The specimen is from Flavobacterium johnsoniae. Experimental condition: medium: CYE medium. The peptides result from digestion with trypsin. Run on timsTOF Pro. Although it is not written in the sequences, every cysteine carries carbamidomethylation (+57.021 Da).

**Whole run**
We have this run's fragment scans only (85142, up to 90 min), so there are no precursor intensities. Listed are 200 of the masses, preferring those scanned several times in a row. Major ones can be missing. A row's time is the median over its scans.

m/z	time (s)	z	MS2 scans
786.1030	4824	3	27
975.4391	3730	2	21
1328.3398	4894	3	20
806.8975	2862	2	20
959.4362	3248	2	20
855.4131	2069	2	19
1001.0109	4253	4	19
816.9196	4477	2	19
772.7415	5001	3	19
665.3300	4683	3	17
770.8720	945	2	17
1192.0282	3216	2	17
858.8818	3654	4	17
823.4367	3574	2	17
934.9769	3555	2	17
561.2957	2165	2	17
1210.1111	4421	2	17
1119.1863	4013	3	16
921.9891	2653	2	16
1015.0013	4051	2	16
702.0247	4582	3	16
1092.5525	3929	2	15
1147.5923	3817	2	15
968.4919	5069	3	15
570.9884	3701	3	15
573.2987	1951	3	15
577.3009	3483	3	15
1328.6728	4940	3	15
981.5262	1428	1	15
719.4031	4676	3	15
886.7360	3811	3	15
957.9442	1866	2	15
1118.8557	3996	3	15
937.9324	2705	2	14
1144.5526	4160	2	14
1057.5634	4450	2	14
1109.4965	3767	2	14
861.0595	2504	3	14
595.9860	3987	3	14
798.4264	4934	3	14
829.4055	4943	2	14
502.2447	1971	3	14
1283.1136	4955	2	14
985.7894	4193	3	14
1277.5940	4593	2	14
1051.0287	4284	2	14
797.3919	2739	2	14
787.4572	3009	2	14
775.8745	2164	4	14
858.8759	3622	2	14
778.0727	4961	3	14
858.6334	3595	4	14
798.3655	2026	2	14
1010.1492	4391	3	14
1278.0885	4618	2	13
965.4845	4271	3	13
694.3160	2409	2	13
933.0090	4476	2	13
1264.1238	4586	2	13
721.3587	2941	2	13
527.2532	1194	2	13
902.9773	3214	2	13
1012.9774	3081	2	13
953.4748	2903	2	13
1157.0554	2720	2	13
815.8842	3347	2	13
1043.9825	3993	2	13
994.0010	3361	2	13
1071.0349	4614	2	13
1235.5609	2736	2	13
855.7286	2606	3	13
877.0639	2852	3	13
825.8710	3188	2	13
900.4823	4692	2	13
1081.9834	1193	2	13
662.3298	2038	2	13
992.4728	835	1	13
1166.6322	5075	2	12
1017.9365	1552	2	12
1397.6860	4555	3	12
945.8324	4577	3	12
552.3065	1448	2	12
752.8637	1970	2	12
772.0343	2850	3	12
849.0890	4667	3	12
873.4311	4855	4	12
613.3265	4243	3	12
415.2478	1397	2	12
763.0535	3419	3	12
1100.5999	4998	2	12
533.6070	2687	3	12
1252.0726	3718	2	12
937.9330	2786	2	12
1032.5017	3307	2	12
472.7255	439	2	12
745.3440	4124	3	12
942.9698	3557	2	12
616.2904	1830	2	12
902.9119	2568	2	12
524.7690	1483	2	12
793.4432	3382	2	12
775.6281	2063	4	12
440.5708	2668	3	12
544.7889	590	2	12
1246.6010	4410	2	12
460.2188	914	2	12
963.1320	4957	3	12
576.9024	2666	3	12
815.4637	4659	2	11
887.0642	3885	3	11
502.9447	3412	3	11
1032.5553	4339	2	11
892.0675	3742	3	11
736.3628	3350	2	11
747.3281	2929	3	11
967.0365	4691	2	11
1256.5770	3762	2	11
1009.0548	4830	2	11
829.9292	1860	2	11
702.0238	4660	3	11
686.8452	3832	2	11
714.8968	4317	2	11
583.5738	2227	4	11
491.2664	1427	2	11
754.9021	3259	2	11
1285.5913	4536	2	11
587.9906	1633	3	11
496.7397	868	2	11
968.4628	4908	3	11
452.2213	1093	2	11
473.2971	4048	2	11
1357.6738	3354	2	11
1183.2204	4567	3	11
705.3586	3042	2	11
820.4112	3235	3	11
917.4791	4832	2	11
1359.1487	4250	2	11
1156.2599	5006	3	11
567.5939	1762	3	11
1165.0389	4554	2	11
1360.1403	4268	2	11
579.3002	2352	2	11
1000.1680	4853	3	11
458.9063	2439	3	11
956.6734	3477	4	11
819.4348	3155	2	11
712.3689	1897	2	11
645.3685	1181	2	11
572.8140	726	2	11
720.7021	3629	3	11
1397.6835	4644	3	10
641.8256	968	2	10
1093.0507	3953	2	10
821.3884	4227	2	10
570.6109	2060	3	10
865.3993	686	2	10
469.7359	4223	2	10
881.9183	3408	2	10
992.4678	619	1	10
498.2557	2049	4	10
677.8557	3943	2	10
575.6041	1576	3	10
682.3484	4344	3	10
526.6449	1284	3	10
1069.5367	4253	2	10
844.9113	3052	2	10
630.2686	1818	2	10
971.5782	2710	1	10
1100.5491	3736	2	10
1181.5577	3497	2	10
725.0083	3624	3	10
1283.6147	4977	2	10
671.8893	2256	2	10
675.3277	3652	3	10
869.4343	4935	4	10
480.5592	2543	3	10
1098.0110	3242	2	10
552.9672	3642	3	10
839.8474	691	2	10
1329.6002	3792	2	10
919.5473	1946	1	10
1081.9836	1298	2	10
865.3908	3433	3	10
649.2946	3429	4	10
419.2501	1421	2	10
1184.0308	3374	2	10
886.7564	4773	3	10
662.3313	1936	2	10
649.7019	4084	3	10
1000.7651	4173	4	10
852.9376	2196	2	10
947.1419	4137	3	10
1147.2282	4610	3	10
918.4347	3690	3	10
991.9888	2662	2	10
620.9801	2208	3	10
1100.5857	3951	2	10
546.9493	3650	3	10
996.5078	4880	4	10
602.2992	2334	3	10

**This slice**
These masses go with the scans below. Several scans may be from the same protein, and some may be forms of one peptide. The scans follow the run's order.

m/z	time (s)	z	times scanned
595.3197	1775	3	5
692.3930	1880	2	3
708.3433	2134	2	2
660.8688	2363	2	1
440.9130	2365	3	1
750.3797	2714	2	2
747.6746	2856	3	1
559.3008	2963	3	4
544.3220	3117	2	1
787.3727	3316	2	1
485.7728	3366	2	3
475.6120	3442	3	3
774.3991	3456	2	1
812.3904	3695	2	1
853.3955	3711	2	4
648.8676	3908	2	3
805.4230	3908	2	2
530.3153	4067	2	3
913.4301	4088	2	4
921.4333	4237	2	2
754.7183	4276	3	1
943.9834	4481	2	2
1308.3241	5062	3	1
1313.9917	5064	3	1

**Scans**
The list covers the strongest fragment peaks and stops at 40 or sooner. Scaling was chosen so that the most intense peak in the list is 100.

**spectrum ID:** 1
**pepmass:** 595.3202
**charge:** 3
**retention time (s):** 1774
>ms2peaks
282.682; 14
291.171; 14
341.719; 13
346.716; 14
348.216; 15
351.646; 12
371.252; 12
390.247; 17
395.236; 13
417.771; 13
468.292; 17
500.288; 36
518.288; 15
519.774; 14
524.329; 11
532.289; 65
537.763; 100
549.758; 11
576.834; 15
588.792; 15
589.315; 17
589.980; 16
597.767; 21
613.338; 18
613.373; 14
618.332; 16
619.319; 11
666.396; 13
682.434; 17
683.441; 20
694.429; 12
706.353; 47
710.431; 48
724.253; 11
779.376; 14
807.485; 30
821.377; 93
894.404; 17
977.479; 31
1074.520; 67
Peptide candidates: {"RKNPLTPGVDSSPYPR": "fairly high, 90%"}
Peak labels: 532.29 y4; 619.32 y5; 706.35 y6; 821.38 y7; 977.48 y9; 1074.52 y10; 537.76 y10++; 710.43 b6; 807.49 b7; 346.72 b6-H2O++; 395.24 b7-H2O++; 371.25 a3; 682.43 a6; 589.32 precursor-H2O+++

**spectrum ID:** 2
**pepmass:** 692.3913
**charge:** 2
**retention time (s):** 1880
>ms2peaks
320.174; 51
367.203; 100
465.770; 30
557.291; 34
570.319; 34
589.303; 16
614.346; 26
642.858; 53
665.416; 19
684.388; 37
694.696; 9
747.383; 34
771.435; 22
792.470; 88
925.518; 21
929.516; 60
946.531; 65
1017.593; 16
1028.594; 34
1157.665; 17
Peptide candidates: {"VQQVHQIIAYGK": "high, 99%"}
Peak labels: 367.20 y3; 792.47 y7; 929.52 y8; 1028.59 y9; 642.86 y11++; 946.53 b8; 1017.59 b9; 570.32 y10-NH3++

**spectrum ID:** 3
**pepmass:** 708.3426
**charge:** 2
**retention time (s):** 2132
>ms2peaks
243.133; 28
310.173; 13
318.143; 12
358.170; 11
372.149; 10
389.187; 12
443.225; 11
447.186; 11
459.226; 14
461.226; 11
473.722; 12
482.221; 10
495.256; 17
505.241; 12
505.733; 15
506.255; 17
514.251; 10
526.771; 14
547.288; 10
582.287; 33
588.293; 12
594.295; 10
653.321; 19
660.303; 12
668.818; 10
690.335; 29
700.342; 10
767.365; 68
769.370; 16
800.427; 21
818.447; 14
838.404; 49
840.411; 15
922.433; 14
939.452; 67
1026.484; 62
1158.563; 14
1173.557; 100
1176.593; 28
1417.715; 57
Peptide candidates: {"IEFSTANASGQYK": "high, 99%"}
Peak labels: 310.17 y2; 495.26 y4; 582.29 y5; 653.32 y6; 767.37 y7; 838.40 y8; 939.45 y9; 1026.48 y10; 1173.56 y11; 243.13 b2; 922.43 y9-NH3; 461.23 y9-H2O++; 459.23 b4-H2O; 358.17 int(TANA)

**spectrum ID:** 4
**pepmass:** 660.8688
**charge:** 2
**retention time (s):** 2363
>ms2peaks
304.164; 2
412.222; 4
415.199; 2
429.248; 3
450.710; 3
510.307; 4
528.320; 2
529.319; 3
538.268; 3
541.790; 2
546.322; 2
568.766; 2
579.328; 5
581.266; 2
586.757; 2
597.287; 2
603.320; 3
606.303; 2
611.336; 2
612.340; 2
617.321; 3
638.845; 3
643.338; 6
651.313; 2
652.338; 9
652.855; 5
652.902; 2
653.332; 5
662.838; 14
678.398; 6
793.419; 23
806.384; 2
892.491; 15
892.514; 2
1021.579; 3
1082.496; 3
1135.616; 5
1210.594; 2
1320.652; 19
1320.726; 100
Peptide candidates: {"VSNKVDVGFTVR": "fairly high, 90%"}
Peak labels: 579.33 y5; 678.40 y6; 793.42 y7; 892.49 y8; 611.34 y11++; 429.25 b4; 528.32 b5; 643.34 b6; 412.22 b4-NH3; 510.31 b5-H2O; 1320.73 precursor

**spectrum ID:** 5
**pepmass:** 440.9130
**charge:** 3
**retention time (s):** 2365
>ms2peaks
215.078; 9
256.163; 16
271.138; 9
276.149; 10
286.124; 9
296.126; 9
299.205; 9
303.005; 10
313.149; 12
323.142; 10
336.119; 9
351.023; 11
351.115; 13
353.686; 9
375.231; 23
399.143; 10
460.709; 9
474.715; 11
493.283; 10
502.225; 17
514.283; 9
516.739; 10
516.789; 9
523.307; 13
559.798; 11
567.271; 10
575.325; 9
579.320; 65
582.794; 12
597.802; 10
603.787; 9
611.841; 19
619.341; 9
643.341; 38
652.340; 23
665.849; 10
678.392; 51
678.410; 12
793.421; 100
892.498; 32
Same neutral mass as scan 4, in a different charge state and at about the same time. The peaks in common include scan 4's b6, y5, y6, y7 and y8.
Peptide candidates: {"VSNKVDVGFTVR": "fairly high, 90%"}
Peak labels: 375.23 y3; 579.32 y5; 678.39 y6; 793.42 y7; 892.50 y8; 643.34 b6

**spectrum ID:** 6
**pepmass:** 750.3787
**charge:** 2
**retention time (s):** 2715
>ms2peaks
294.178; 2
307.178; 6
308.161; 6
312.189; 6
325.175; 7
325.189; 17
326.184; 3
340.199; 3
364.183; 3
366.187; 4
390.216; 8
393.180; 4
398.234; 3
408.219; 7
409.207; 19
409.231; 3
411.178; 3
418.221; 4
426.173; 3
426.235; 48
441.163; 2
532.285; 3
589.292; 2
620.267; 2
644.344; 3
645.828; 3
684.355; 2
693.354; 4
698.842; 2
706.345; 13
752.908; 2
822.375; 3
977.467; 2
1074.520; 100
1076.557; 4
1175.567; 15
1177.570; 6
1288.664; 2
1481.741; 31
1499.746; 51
Against scan 1, this peptide measures about 284.20 Da lighter. Shared peaks include scan 1's y4, y6, y9 and y10. Shifted by that mass: that scan's b6 to 426.24 (b4 here).
Peptide candidates: {"NPLTPGVDSSPYPR": "high, 99%"}
Peak labels: 532.29 y4; 706.35 y6; 977.47 y9; 1074.52 y10; 1175.57 y11; 1288.66 y12; 693.35 y13++; 325.19 b3; 426.24 b4; 684.36 y13-H2O++; 307.18 b3-H2O; 308.16 b3-NH3; 408.22 b4-H2O; 409.21 b4-NH3; 1499.75 precursor; 294.18 int(PLT-H2O); 312.19 int(PLT)

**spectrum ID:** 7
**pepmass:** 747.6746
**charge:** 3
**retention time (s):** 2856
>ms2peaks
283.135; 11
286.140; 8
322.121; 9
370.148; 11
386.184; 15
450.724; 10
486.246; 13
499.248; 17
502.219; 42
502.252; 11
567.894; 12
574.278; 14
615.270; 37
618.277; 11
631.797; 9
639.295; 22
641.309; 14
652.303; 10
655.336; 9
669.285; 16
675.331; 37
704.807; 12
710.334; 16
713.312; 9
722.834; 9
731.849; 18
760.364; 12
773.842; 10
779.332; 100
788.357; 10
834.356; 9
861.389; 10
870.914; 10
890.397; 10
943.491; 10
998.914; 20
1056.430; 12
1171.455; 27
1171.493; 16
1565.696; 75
Peptide candidates: {"SLTSQGTPQAVDNYYNPDDR": "fairly high, 90%"}
Peak labels: 502.22 y4; 779.33 y6; 1056.43 y8; 1171.46 y9; 834.36 y14++; 574.28 b6; 675.33 b7; 499.25 b5-H2O

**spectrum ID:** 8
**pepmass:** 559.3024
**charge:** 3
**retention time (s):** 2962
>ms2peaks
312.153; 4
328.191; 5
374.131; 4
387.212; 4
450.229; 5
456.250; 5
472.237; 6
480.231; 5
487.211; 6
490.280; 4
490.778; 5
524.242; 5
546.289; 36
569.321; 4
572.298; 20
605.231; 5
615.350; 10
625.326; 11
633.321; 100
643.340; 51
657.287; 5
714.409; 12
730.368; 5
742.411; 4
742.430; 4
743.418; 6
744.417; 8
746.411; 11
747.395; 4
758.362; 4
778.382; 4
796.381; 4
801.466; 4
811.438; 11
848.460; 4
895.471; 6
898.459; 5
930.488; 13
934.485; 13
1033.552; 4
Peptide candidates: {"KGDLTGAVSTISGNDLK": "fairly high, 90%"}
Peak labels: 546.29 y5; 633.32 y6; 746.41 y7; 934.49 y9; 1033.55 y10; 643.34 b7; 742.41 b8; 930.49 b10; 472.24 y4-NH3; 625.33 b7-H2O; 811.44 b9-H2O; 615.35 a7; 374.13 int(SGND)

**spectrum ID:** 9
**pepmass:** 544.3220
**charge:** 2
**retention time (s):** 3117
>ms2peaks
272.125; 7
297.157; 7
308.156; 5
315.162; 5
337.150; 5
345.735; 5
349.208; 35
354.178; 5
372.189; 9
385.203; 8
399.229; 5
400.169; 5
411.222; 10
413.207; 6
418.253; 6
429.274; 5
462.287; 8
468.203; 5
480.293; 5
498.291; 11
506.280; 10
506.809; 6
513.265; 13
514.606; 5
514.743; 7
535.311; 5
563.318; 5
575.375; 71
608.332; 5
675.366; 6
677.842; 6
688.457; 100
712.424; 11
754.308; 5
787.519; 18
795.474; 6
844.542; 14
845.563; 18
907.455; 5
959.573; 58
Peptide candidates: {"GAN[Deamidated]GVILITTK": "medium, 80%", "GAN[Deamidated]GVIIITTK": "very low, 15%"}
The sequence fits with Ile and with Leu.
Peak labels (top candidate): 349.21 y3; 462.29 y4; 575.38 y5; 688.46 y6; 787.52 y7; 844.54 y8; 959.57 y9; 480.29 y9++; 513.27 b6; 506.81 y10-H2O++; 608.33 b7-H2O; 535.31 precursor-H2O++; 272.13 int(N[Deamidated]GV)

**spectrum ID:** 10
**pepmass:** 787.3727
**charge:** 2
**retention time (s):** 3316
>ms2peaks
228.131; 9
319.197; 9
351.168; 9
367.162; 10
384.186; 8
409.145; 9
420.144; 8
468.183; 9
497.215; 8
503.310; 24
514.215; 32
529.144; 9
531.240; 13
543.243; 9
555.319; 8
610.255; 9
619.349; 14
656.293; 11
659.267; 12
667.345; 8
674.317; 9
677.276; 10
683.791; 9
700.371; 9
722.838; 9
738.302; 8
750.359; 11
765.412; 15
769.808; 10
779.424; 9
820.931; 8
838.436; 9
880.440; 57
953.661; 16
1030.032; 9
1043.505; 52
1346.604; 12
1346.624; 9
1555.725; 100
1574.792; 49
Peptide candidates: {"QVSSEYDFDIAATK": "fairly high, 90%"}
Peak labels: 319.20 y3; 503.31 y5; 765.41 y7; 880.44 y8; 1043.51 y9; 1346.60 y12; 228.13 b2; 531.24 b5; 384.19 b4-H2O; 514.22 b5-NH3; 677.28 b6-NH3

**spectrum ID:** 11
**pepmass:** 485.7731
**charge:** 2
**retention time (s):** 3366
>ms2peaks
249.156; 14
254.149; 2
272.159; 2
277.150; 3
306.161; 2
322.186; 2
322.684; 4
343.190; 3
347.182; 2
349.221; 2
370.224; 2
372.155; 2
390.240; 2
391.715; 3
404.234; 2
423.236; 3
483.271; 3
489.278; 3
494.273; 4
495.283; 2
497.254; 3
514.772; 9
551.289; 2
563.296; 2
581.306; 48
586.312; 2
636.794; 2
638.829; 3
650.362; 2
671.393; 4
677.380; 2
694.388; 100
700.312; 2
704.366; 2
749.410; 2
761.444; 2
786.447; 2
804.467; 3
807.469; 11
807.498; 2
Peptide candidates: {"YILSATFR": "high, 99%"}
Peak labels: 322.19 y2; 423.24 y3; 494.27 y4; 581.31 y5; 694.39 y6; 807.47 y7; 404.23 y7++; 277.15 b2; 390.24 b3; 563.30 y5-H2O; 249.16 a2; 254.15 int(LSA-H2O); 272.16 int(LSA)

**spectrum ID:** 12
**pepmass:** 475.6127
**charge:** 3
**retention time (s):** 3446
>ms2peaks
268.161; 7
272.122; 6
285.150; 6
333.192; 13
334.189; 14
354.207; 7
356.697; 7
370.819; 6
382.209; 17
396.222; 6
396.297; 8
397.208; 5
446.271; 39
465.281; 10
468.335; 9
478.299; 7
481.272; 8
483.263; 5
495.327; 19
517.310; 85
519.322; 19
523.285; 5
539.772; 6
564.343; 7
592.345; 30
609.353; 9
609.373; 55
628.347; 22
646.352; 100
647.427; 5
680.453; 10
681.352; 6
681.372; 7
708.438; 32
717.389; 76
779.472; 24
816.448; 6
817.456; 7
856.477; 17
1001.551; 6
Peptide candidates: {"KVPVANVAEALTGR": "high, 99%"}
Peak labels: 333.19 y3; 446.27 y4; 517.31 y5; 646.35 y6; 717.39 y7; 816.45 y8; 1001.55 y10; 495.33 b5; 609.37 b6; 708.44 b7; 779.47 b8; 628.35 y6-H2O; 478.30 b5-NH3; 592.35 b6-NH3; 481.27 b10-H2O++; 272.12 int(AEA); 382.21 int(PVAN)

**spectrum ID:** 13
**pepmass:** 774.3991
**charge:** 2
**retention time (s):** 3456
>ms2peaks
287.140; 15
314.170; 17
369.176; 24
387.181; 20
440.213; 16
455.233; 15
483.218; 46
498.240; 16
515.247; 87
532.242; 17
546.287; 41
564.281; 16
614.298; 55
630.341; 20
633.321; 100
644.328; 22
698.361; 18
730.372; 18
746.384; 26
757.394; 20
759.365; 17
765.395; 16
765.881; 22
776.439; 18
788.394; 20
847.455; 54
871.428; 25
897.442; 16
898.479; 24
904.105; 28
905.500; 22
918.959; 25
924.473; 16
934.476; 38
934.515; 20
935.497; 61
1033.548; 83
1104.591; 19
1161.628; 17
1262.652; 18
Compared with scan 8, this peptide measures about 128.10 Da lighter. Shared peaks include that scan's y5, y6, y9 and y10. Shifted by that mass: that scan's b7 to 515.25 (b6 here).
Peptide candidates: {"GDLTGAVSTISGNDLK": "high, 99%"}
Peak labels: 546.29 y5; 633.32 y6; 847.46 y8; 934.48 y9; 1033.55 y10; 1104.59 y11; 1161.63 y12; 1262.65 y13; 387.18 b4; 515.25 b6; 369.18 b4-H2O; 765.40 precursor-H2O++; 765.88 precursor-NH3++

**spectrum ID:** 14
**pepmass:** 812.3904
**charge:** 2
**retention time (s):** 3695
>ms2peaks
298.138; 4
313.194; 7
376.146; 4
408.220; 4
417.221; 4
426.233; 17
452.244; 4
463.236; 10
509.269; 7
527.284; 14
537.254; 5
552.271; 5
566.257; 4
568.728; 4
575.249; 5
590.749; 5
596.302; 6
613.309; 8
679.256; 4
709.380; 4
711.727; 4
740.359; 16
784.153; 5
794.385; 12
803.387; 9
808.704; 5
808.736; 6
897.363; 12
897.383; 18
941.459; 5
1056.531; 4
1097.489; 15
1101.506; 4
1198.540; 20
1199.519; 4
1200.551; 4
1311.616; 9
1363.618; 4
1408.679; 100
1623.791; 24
Peptide candidates: {"GSAPITSIDGDFGCVK": "fairly high, 90%"}
Peak labels: 463.24 y4; 897.38 y8; 1097.49 y10; 1198.54 y11; 1311.62 y12; 1408.68 y13; 740.36 y14++; 426.23 b5; 527.28 b6; 408.22 b5-H2O; 509.27 b6-H2O; 596.30 b7-H2O; 709.38 b8-H2O; 1200.55 b13-H2O; 803.39 precursor-H2O++

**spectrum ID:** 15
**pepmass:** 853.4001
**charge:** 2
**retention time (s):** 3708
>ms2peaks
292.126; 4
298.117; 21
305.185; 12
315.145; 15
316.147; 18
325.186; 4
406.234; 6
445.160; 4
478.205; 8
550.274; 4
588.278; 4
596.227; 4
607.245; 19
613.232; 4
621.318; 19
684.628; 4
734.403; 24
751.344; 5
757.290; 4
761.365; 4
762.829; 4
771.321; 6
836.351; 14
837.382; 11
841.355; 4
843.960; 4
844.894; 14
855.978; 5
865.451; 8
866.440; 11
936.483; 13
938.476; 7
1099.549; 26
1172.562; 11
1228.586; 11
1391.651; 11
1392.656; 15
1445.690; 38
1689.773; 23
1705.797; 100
Peptide candidates: {"WQYEYAMLSQTGTK": "high, 99%"}
Peak labels: 305.19 y3; 406.23 y4; 621.32 y6; 734.40 y7; 865.45 y8; 936.48 y9; 1099.55 y10; 550.27 y10++; 1228.59 y11; 1391.65 y12; 315.15 b2; 478.21 b3; 607.25 b4; 841.36 b6; 751.34 y13-H2O++; 298.12 b2-NH3; 844.89 precursor-NH3++; 1705.80 precursor; 1392.66 y12 isotope

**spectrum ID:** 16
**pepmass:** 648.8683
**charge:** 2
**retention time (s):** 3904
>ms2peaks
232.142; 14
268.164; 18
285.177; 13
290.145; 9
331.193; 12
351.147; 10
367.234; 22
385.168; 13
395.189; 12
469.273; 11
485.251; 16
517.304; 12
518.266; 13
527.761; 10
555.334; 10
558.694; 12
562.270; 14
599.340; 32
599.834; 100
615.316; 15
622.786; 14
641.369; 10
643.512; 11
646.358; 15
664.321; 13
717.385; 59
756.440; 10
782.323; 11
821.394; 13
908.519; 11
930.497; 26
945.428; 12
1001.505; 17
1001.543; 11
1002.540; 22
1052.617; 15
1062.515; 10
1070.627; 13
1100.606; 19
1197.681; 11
Relative to scan 12, the neutral mass is about 128.09 Da lighter. The peaks in common include that scan's y5, y6, y7 and y10. Moved by the same mass: scan 12's b5 to 367.23 (b4 here).
Peptide candidates: {"VPVANVAEALTGR": "high, 99%"}
Peak labels: 232.14 y2; 517.30 y5; 646.36 y6; 717.39 y7; 930.50 y9; 1001.54 y10; 1100.61 y11; 1197.68 y12; 599.34 y12++; 367.23 b4

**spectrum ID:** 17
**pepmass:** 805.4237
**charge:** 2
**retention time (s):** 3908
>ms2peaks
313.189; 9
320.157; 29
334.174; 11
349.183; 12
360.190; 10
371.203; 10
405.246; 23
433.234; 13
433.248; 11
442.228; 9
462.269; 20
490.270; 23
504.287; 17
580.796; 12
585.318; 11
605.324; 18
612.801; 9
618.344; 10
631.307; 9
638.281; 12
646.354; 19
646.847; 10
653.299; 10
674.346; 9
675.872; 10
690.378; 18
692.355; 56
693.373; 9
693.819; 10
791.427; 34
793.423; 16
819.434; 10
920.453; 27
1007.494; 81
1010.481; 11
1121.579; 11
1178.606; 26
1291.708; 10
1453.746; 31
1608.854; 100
Peptide candidates: {"VGYIGLSEVSSETIR": "high, 99%"}
Peak labels: 605.32 y5; 692.36 y6; 791.43 y7; 920.45 y8; 1007.49 y9; 1453.75 y13; 320.16 b3; 433.25 b4; 490.27 b5; 690.38 b7; 819.43 b8; 674.35 y6-H2O; 580.80 y11-NH3++; 405.25 a4; 462.27 a5; 334.17 int(GYI)

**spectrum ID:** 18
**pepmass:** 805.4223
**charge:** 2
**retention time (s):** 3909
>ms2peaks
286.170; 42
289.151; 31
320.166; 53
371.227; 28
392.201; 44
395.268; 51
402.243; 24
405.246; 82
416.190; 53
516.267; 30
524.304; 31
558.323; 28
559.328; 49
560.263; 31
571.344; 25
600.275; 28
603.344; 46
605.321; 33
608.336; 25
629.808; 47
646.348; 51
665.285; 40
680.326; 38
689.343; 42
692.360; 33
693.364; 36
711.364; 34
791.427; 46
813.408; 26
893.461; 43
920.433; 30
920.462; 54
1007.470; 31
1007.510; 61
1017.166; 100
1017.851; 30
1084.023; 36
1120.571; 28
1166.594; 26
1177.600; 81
Same precursor as scan 17 and at about the same time. Shared peaks include that scan's b3, y5, y6, y7, y8 and y9.
Peptide candidates: {"VGYIGLSEVSSETIR": "high, 99%"}
Peak labels: 605.32 y5; 692.36 y6; 791.43 y7; 920.46 y8; 1007.51 y9; 1120.57 y10; 1177.60 y11; 320.17 b3; 603.34 b6; 371.23 int(IGLS)

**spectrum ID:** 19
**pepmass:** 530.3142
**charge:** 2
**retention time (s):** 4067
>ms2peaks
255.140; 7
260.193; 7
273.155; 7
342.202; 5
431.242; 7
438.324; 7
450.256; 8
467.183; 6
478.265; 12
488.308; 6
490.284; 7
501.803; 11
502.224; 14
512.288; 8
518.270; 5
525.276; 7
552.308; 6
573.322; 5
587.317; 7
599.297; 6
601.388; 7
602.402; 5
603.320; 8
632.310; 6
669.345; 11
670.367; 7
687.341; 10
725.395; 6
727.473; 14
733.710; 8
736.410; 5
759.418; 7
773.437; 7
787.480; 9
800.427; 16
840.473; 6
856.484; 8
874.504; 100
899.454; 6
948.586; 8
Peptide candidates: {"GKSWIDLLK": "high, 99%"}
Peak labels: 260.19 y2; 488.31 y4; 601.39 y5; 787.48 y6; 874.50 y7; 501.80 y8++; 273.16 b3; 687.34 b6; 800.43 b7; 856.48 y7-H2O; 669.35 b6-H2O; 342.20 int(IDL)

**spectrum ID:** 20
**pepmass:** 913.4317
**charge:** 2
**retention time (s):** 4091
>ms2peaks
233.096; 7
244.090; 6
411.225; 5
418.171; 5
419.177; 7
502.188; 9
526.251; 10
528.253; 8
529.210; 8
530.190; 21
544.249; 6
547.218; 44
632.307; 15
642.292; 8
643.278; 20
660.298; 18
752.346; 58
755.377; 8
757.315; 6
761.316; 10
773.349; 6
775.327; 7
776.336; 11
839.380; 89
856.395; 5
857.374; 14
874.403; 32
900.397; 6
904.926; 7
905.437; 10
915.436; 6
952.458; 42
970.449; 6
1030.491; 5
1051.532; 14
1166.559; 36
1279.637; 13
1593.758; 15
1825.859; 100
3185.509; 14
Peptide candidates: {"TMANEIDVLSPEDYTK": "high, 99%"}
Peak labels: 411.23 y3; 526.25 y4; 752.35 y6; 839.38 y7; 952.46 y8; 1051.53 y9; 1166.56 y10; 1279.64 y11; 1593.76 y14; 233.10 b2; 418.17 b4; 547.22 b5; 660.30 b6; 775.33 b7; 874.40 b8; 529.21 b5-H2O; 530.19 b5-NH3; 642.29 b6-H2O; 643.28 b6-NH3; 757.32 b7-H2O; 856.40 b8-H2O; 857.37 b8-NH3; 970.45 b9-NH3; 632.31 a6; 904.93 precursor-NH3++; 1825.86 precursor

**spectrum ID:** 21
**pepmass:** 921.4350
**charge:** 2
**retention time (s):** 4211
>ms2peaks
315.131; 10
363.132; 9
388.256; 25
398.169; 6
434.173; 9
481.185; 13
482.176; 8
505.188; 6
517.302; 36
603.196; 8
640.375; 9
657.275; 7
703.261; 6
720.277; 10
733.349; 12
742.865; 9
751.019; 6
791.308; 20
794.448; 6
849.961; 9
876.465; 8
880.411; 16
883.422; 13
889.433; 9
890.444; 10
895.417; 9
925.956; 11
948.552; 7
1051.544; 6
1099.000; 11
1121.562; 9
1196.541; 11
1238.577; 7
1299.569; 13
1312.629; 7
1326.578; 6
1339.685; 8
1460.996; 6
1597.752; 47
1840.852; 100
Peptide candidates: {"TM[Oxidation]ANEIDVLSPEDYTK": "low, 45%", "GWNM[Oxidation]GGTAQELYEAGIK selected as M+1": "very low, 10%", "anything else": "low, 45%"}
Different peptides fit this precursor.
Peak labels (top candidate): 1051.54 y9; 434.17 b4; 791.31 b7; 1299.57 b12-NH3; 889.43 precursor-CH4SO++

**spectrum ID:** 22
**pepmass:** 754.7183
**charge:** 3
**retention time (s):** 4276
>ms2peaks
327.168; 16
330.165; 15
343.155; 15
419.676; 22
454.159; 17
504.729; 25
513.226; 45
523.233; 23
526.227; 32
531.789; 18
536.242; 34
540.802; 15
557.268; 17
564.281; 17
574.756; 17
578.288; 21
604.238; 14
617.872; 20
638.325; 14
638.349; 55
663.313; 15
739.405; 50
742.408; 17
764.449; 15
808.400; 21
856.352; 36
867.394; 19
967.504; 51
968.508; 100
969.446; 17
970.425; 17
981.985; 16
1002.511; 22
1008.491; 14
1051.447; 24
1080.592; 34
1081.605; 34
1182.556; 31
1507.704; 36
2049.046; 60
Peptide candidates: {"NVPDHYNQTIIDLTSYQIK": "fairly high, 90%"}
Peak labels: 638.35 y5; 739.41 y6; 967.50 y8; 1080.59 y9; 540.80 y9++; 2049.05 y17; 1182.56 b10; 531.79 y9-H2O++; 1051.45 b9-H2O; 526.23 b9-H2O++; 330.17 int(DLT)

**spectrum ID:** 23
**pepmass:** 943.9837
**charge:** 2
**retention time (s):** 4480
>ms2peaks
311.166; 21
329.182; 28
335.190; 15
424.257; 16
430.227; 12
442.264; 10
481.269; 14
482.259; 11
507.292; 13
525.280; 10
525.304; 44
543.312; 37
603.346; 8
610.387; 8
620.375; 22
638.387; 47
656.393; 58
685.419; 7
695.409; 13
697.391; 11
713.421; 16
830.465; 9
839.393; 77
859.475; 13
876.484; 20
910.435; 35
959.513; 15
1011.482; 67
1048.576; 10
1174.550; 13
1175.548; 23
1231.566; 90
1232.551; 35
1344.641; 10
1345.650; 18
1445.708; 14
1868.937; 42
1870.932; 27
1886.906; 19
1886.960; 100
Peptide candidates: {"LNTLTLGYTAPEMFTSK": "high, 99%"}
Peak labels: 335.19 y3; 482.26 y4; 839.39 y7; 910.44 y8; 1011.48 y9; 1174.55 y10; 1231.57 y11; 1344.64 y12; 1445.71 y13; 329.18 b3; 442.26 b4; 543.31 b5; 656.39 b6; 713.42 b7; 876.48 b8; 1048.58 b10; 311.17 b3-H2O; 424.26 b4-H2O; 525.30 b5-H2O; 638.39 b6-H2O; 695.41 b7-H2O; 959.51 b9-H2O; 1886.96 precursor; 430.23 int(NTLT)

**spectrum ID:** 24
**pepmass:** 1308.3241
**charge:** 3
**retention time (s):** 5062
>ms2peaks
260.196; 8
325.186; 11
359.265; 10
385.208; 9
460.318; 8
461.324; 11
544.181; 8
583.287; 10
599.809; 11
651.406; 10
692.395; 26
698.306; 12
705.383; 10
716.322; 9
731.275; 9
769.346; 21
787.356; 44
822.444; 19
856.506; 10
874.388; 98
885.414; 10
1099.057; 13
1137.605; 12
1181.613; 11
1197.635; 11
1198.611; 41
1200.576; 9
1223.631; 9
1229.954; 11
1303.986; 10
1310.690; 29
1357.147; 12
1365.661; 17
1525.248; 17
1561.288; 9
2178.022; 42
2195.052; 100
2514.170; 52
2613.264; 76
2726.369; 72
Peptide candidates: {"GGGSLTQDASPLIIVDGFPINSMNDISSSDIETMTVLK": "fairly high, 90%"}
Peak labels: 260.20 y2; 359.27 y3; 460.32 y4; 692.40 y6; 1223.63 y11; 2195.05 y20; 2514.17 y23; 2726.37 y25; 1525.25 y28++; 716.32 b8; 787.36 b9; 874.39 b10; 1310.69 b14; 2613.26 b26; 2178.02 y20-NH3; 583.29 b7-H2O; 698.31 b8-H2O; 769.35 b9-H2O; 325.19 int(PIN); 385.21 int(IVDG); 651.41 int(PLIIVD)

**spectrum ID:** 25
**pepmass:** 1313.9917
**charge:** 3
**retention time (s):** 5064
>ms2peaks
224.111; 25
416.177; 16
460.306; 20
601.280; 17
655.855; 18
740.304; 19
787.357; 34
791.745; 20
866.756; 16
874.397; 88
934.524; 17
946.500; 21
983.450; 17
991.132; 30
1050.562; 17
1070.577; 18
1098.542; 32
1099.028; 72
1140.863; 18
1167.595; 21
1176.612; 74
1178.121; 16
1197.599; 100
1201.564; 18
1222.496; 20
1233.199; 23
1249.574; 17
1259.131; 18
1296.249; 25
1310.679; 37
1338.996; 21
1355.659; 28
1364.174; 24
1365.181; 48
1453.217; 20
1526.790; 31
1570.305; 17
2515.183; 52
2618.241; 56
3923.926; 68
Peptide candidates: {"GGGSLTQDASPLIIVDGFPINSM[Oxidation]NDISSSDIETMTVLK selected as M+1": "low, 50%", "anything else": "low, 50%"}
Peak labels: 460.31 y4; 934.52 y8; 601.28 b7; 787.36 b9; 874.40 b10; 1197.60 b13; 1310.68 b14; 416.18 int(TQDA)

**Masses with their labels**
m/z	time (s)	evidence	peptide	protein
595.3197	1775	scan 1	RKNPLTPGVDSSPYPR	TonB-linked outer membrane protein, SusC/RagA family (A0A1M5KPX7)
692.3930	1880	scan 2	VQQVHQIIAYGK	Alpha-glucosidase (A0A1M5WDD0)
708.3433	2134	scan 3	IEFSTANASGQYK	TonB-linked outer membrane protein, SusC/RagA family (A0A1M5KPX7)
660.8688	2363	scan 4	VSNKVDVGFTVR	TonB-linked outer membrane protein, SusC/RagA family (A0A1M5KPX7)
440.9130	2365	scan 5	VSNKVDVGFTVR	TonB-linked outer membrane protein, SusC/RagA family (A0A1M5KPX7)
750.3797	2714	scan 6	NPLTPGVDSSPYPR	TonB-linked outer membrane protein, SusC/RagA family (A0A1M5KPX7)
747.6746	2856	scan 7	SLTSQGTPQAVDNYYNPDDR	TonB-linked outer membrane protein, SusC/RagA family (A0A1M5KPX7)
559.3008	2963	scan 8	KGDLTGAVSTISGNDLK	TonB-linked outer membrane protein, SusC/RagA family (A0A1M5KPX7)
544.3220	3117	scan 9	GAN[Deamidated]GVILITTK (I or L uncertain)	TonB-linked outer membrane protein, SusC/RagA family (A0A1M5KPX7)
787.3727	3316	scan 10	QVSSEYDFDIAATK	16S rRNA (Guanine(966)-N(2))-methyltransferase RsmD (A0A1M5UJ91)
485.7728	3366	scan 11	YILSATFR	TonB-linked outer membrane protein, SusC/RagA family (A0A1M5KPX7)
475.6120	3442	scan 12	KVPVANVAEALTGR	TonB-linked outer membrane protein, SusC/RagA family (A0A1M5KPX7)
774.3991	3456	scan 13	GDLTGAVSTISGNDLK	TonB-linked outer membrane protein, SusC/RagA family (A0A1M5KPX7)
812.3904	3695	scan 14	GSAPITSIDGDFGCVK	16S rRNA (Guanine(966)-N(2))-methyltransferase RsmD (A0A1M5UJ91)
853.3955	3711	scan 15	WQYEYAMLSQTGTK	TonB-linked outer membrane protein, SusC/RagA family (A0A1M5KPX7)
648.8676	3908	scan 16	VPVANVAEALTGR	TonB-linked outer membrane protein, SusC/RagA family (A0A1M5KPX7)
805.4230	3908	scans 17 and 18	VGYIGLSEVSSETIR	Predicted oxidoreductase (A0A1M5NMP8)
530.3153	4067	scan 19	GKSWIDLLK	TonB-linked outer membrane protein, SusC/RagA family (A0A1M5KPX7)
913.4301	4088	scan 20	TMANEIDVLSPEDYTK	TonB-linked outer membrane protein, SusC/RagA family (A0A1M5KPX7)
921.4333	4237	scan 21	TM[Oxidation]ANEIDVLSPEDYTK (only a guess)	TonB-linked outer membrane protein, SusC/RagA family (A0A1M5KPX7), if the peptide is right
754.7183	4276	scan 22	NVPDHYNQTIIDLTSYQIK	Alpha-glucosidase (A0A1M5WDD0)
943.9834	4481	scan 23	LNTLTLGYTAPEMFTSK	TonB-linked outer membrane protein, SusC/RagA family (A0A1M5KPX7)
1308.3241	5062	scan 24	GGGSLTQDASPLIIVDGFPINSMNDISSSDIETMTVLK	TonB-linked outer membrane protein, SusC/RagA family (A0A1M5KPX7)
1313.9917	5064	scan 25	GGGSLTQDASPLIIVDGFPINSM[Oxidation]NDISSSDIETMTVLK selected as M+1 (only a guess)	TonB-linked outer membrane protein, SusC/RagA family (A0A1M5KPX7), if the peptide is right

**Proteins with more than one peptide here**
- Scans 1, 3, 4, 5, 6, 7, 8, 9, 11, 12, 13, 15, 16, 19, 20, 23 and 24: 16 peptides of TonB-linked outer membrane protein, SusC/RagA family (SAMN05444388_103166, A0A1M5KPX7). These scans cover residues 125-155, 178-215, 227-237, 256-285, 372-383, 571-590, 606-613, 646-654, 932-944, 1005-1021 and 1053-1068 of its 1080 residues. Scans 21 and 25 may belong here too.
- Scans 2 and 22: 2 peptides of Alpha-glucosidase (SAMN05444388_1324, A0A1M5WDD0). These scans cover residues 99-117 and 319-330 of its 615 residues.
- Scans 10 and 14: 2 peptides of 16S rRNA (Guanine(966)-N(2))-methyltransferase RsmD (SAMN05444388_11417, A0A1M5UJ91). These scans cover residues 65-80 and 84-97 of its 202 residues.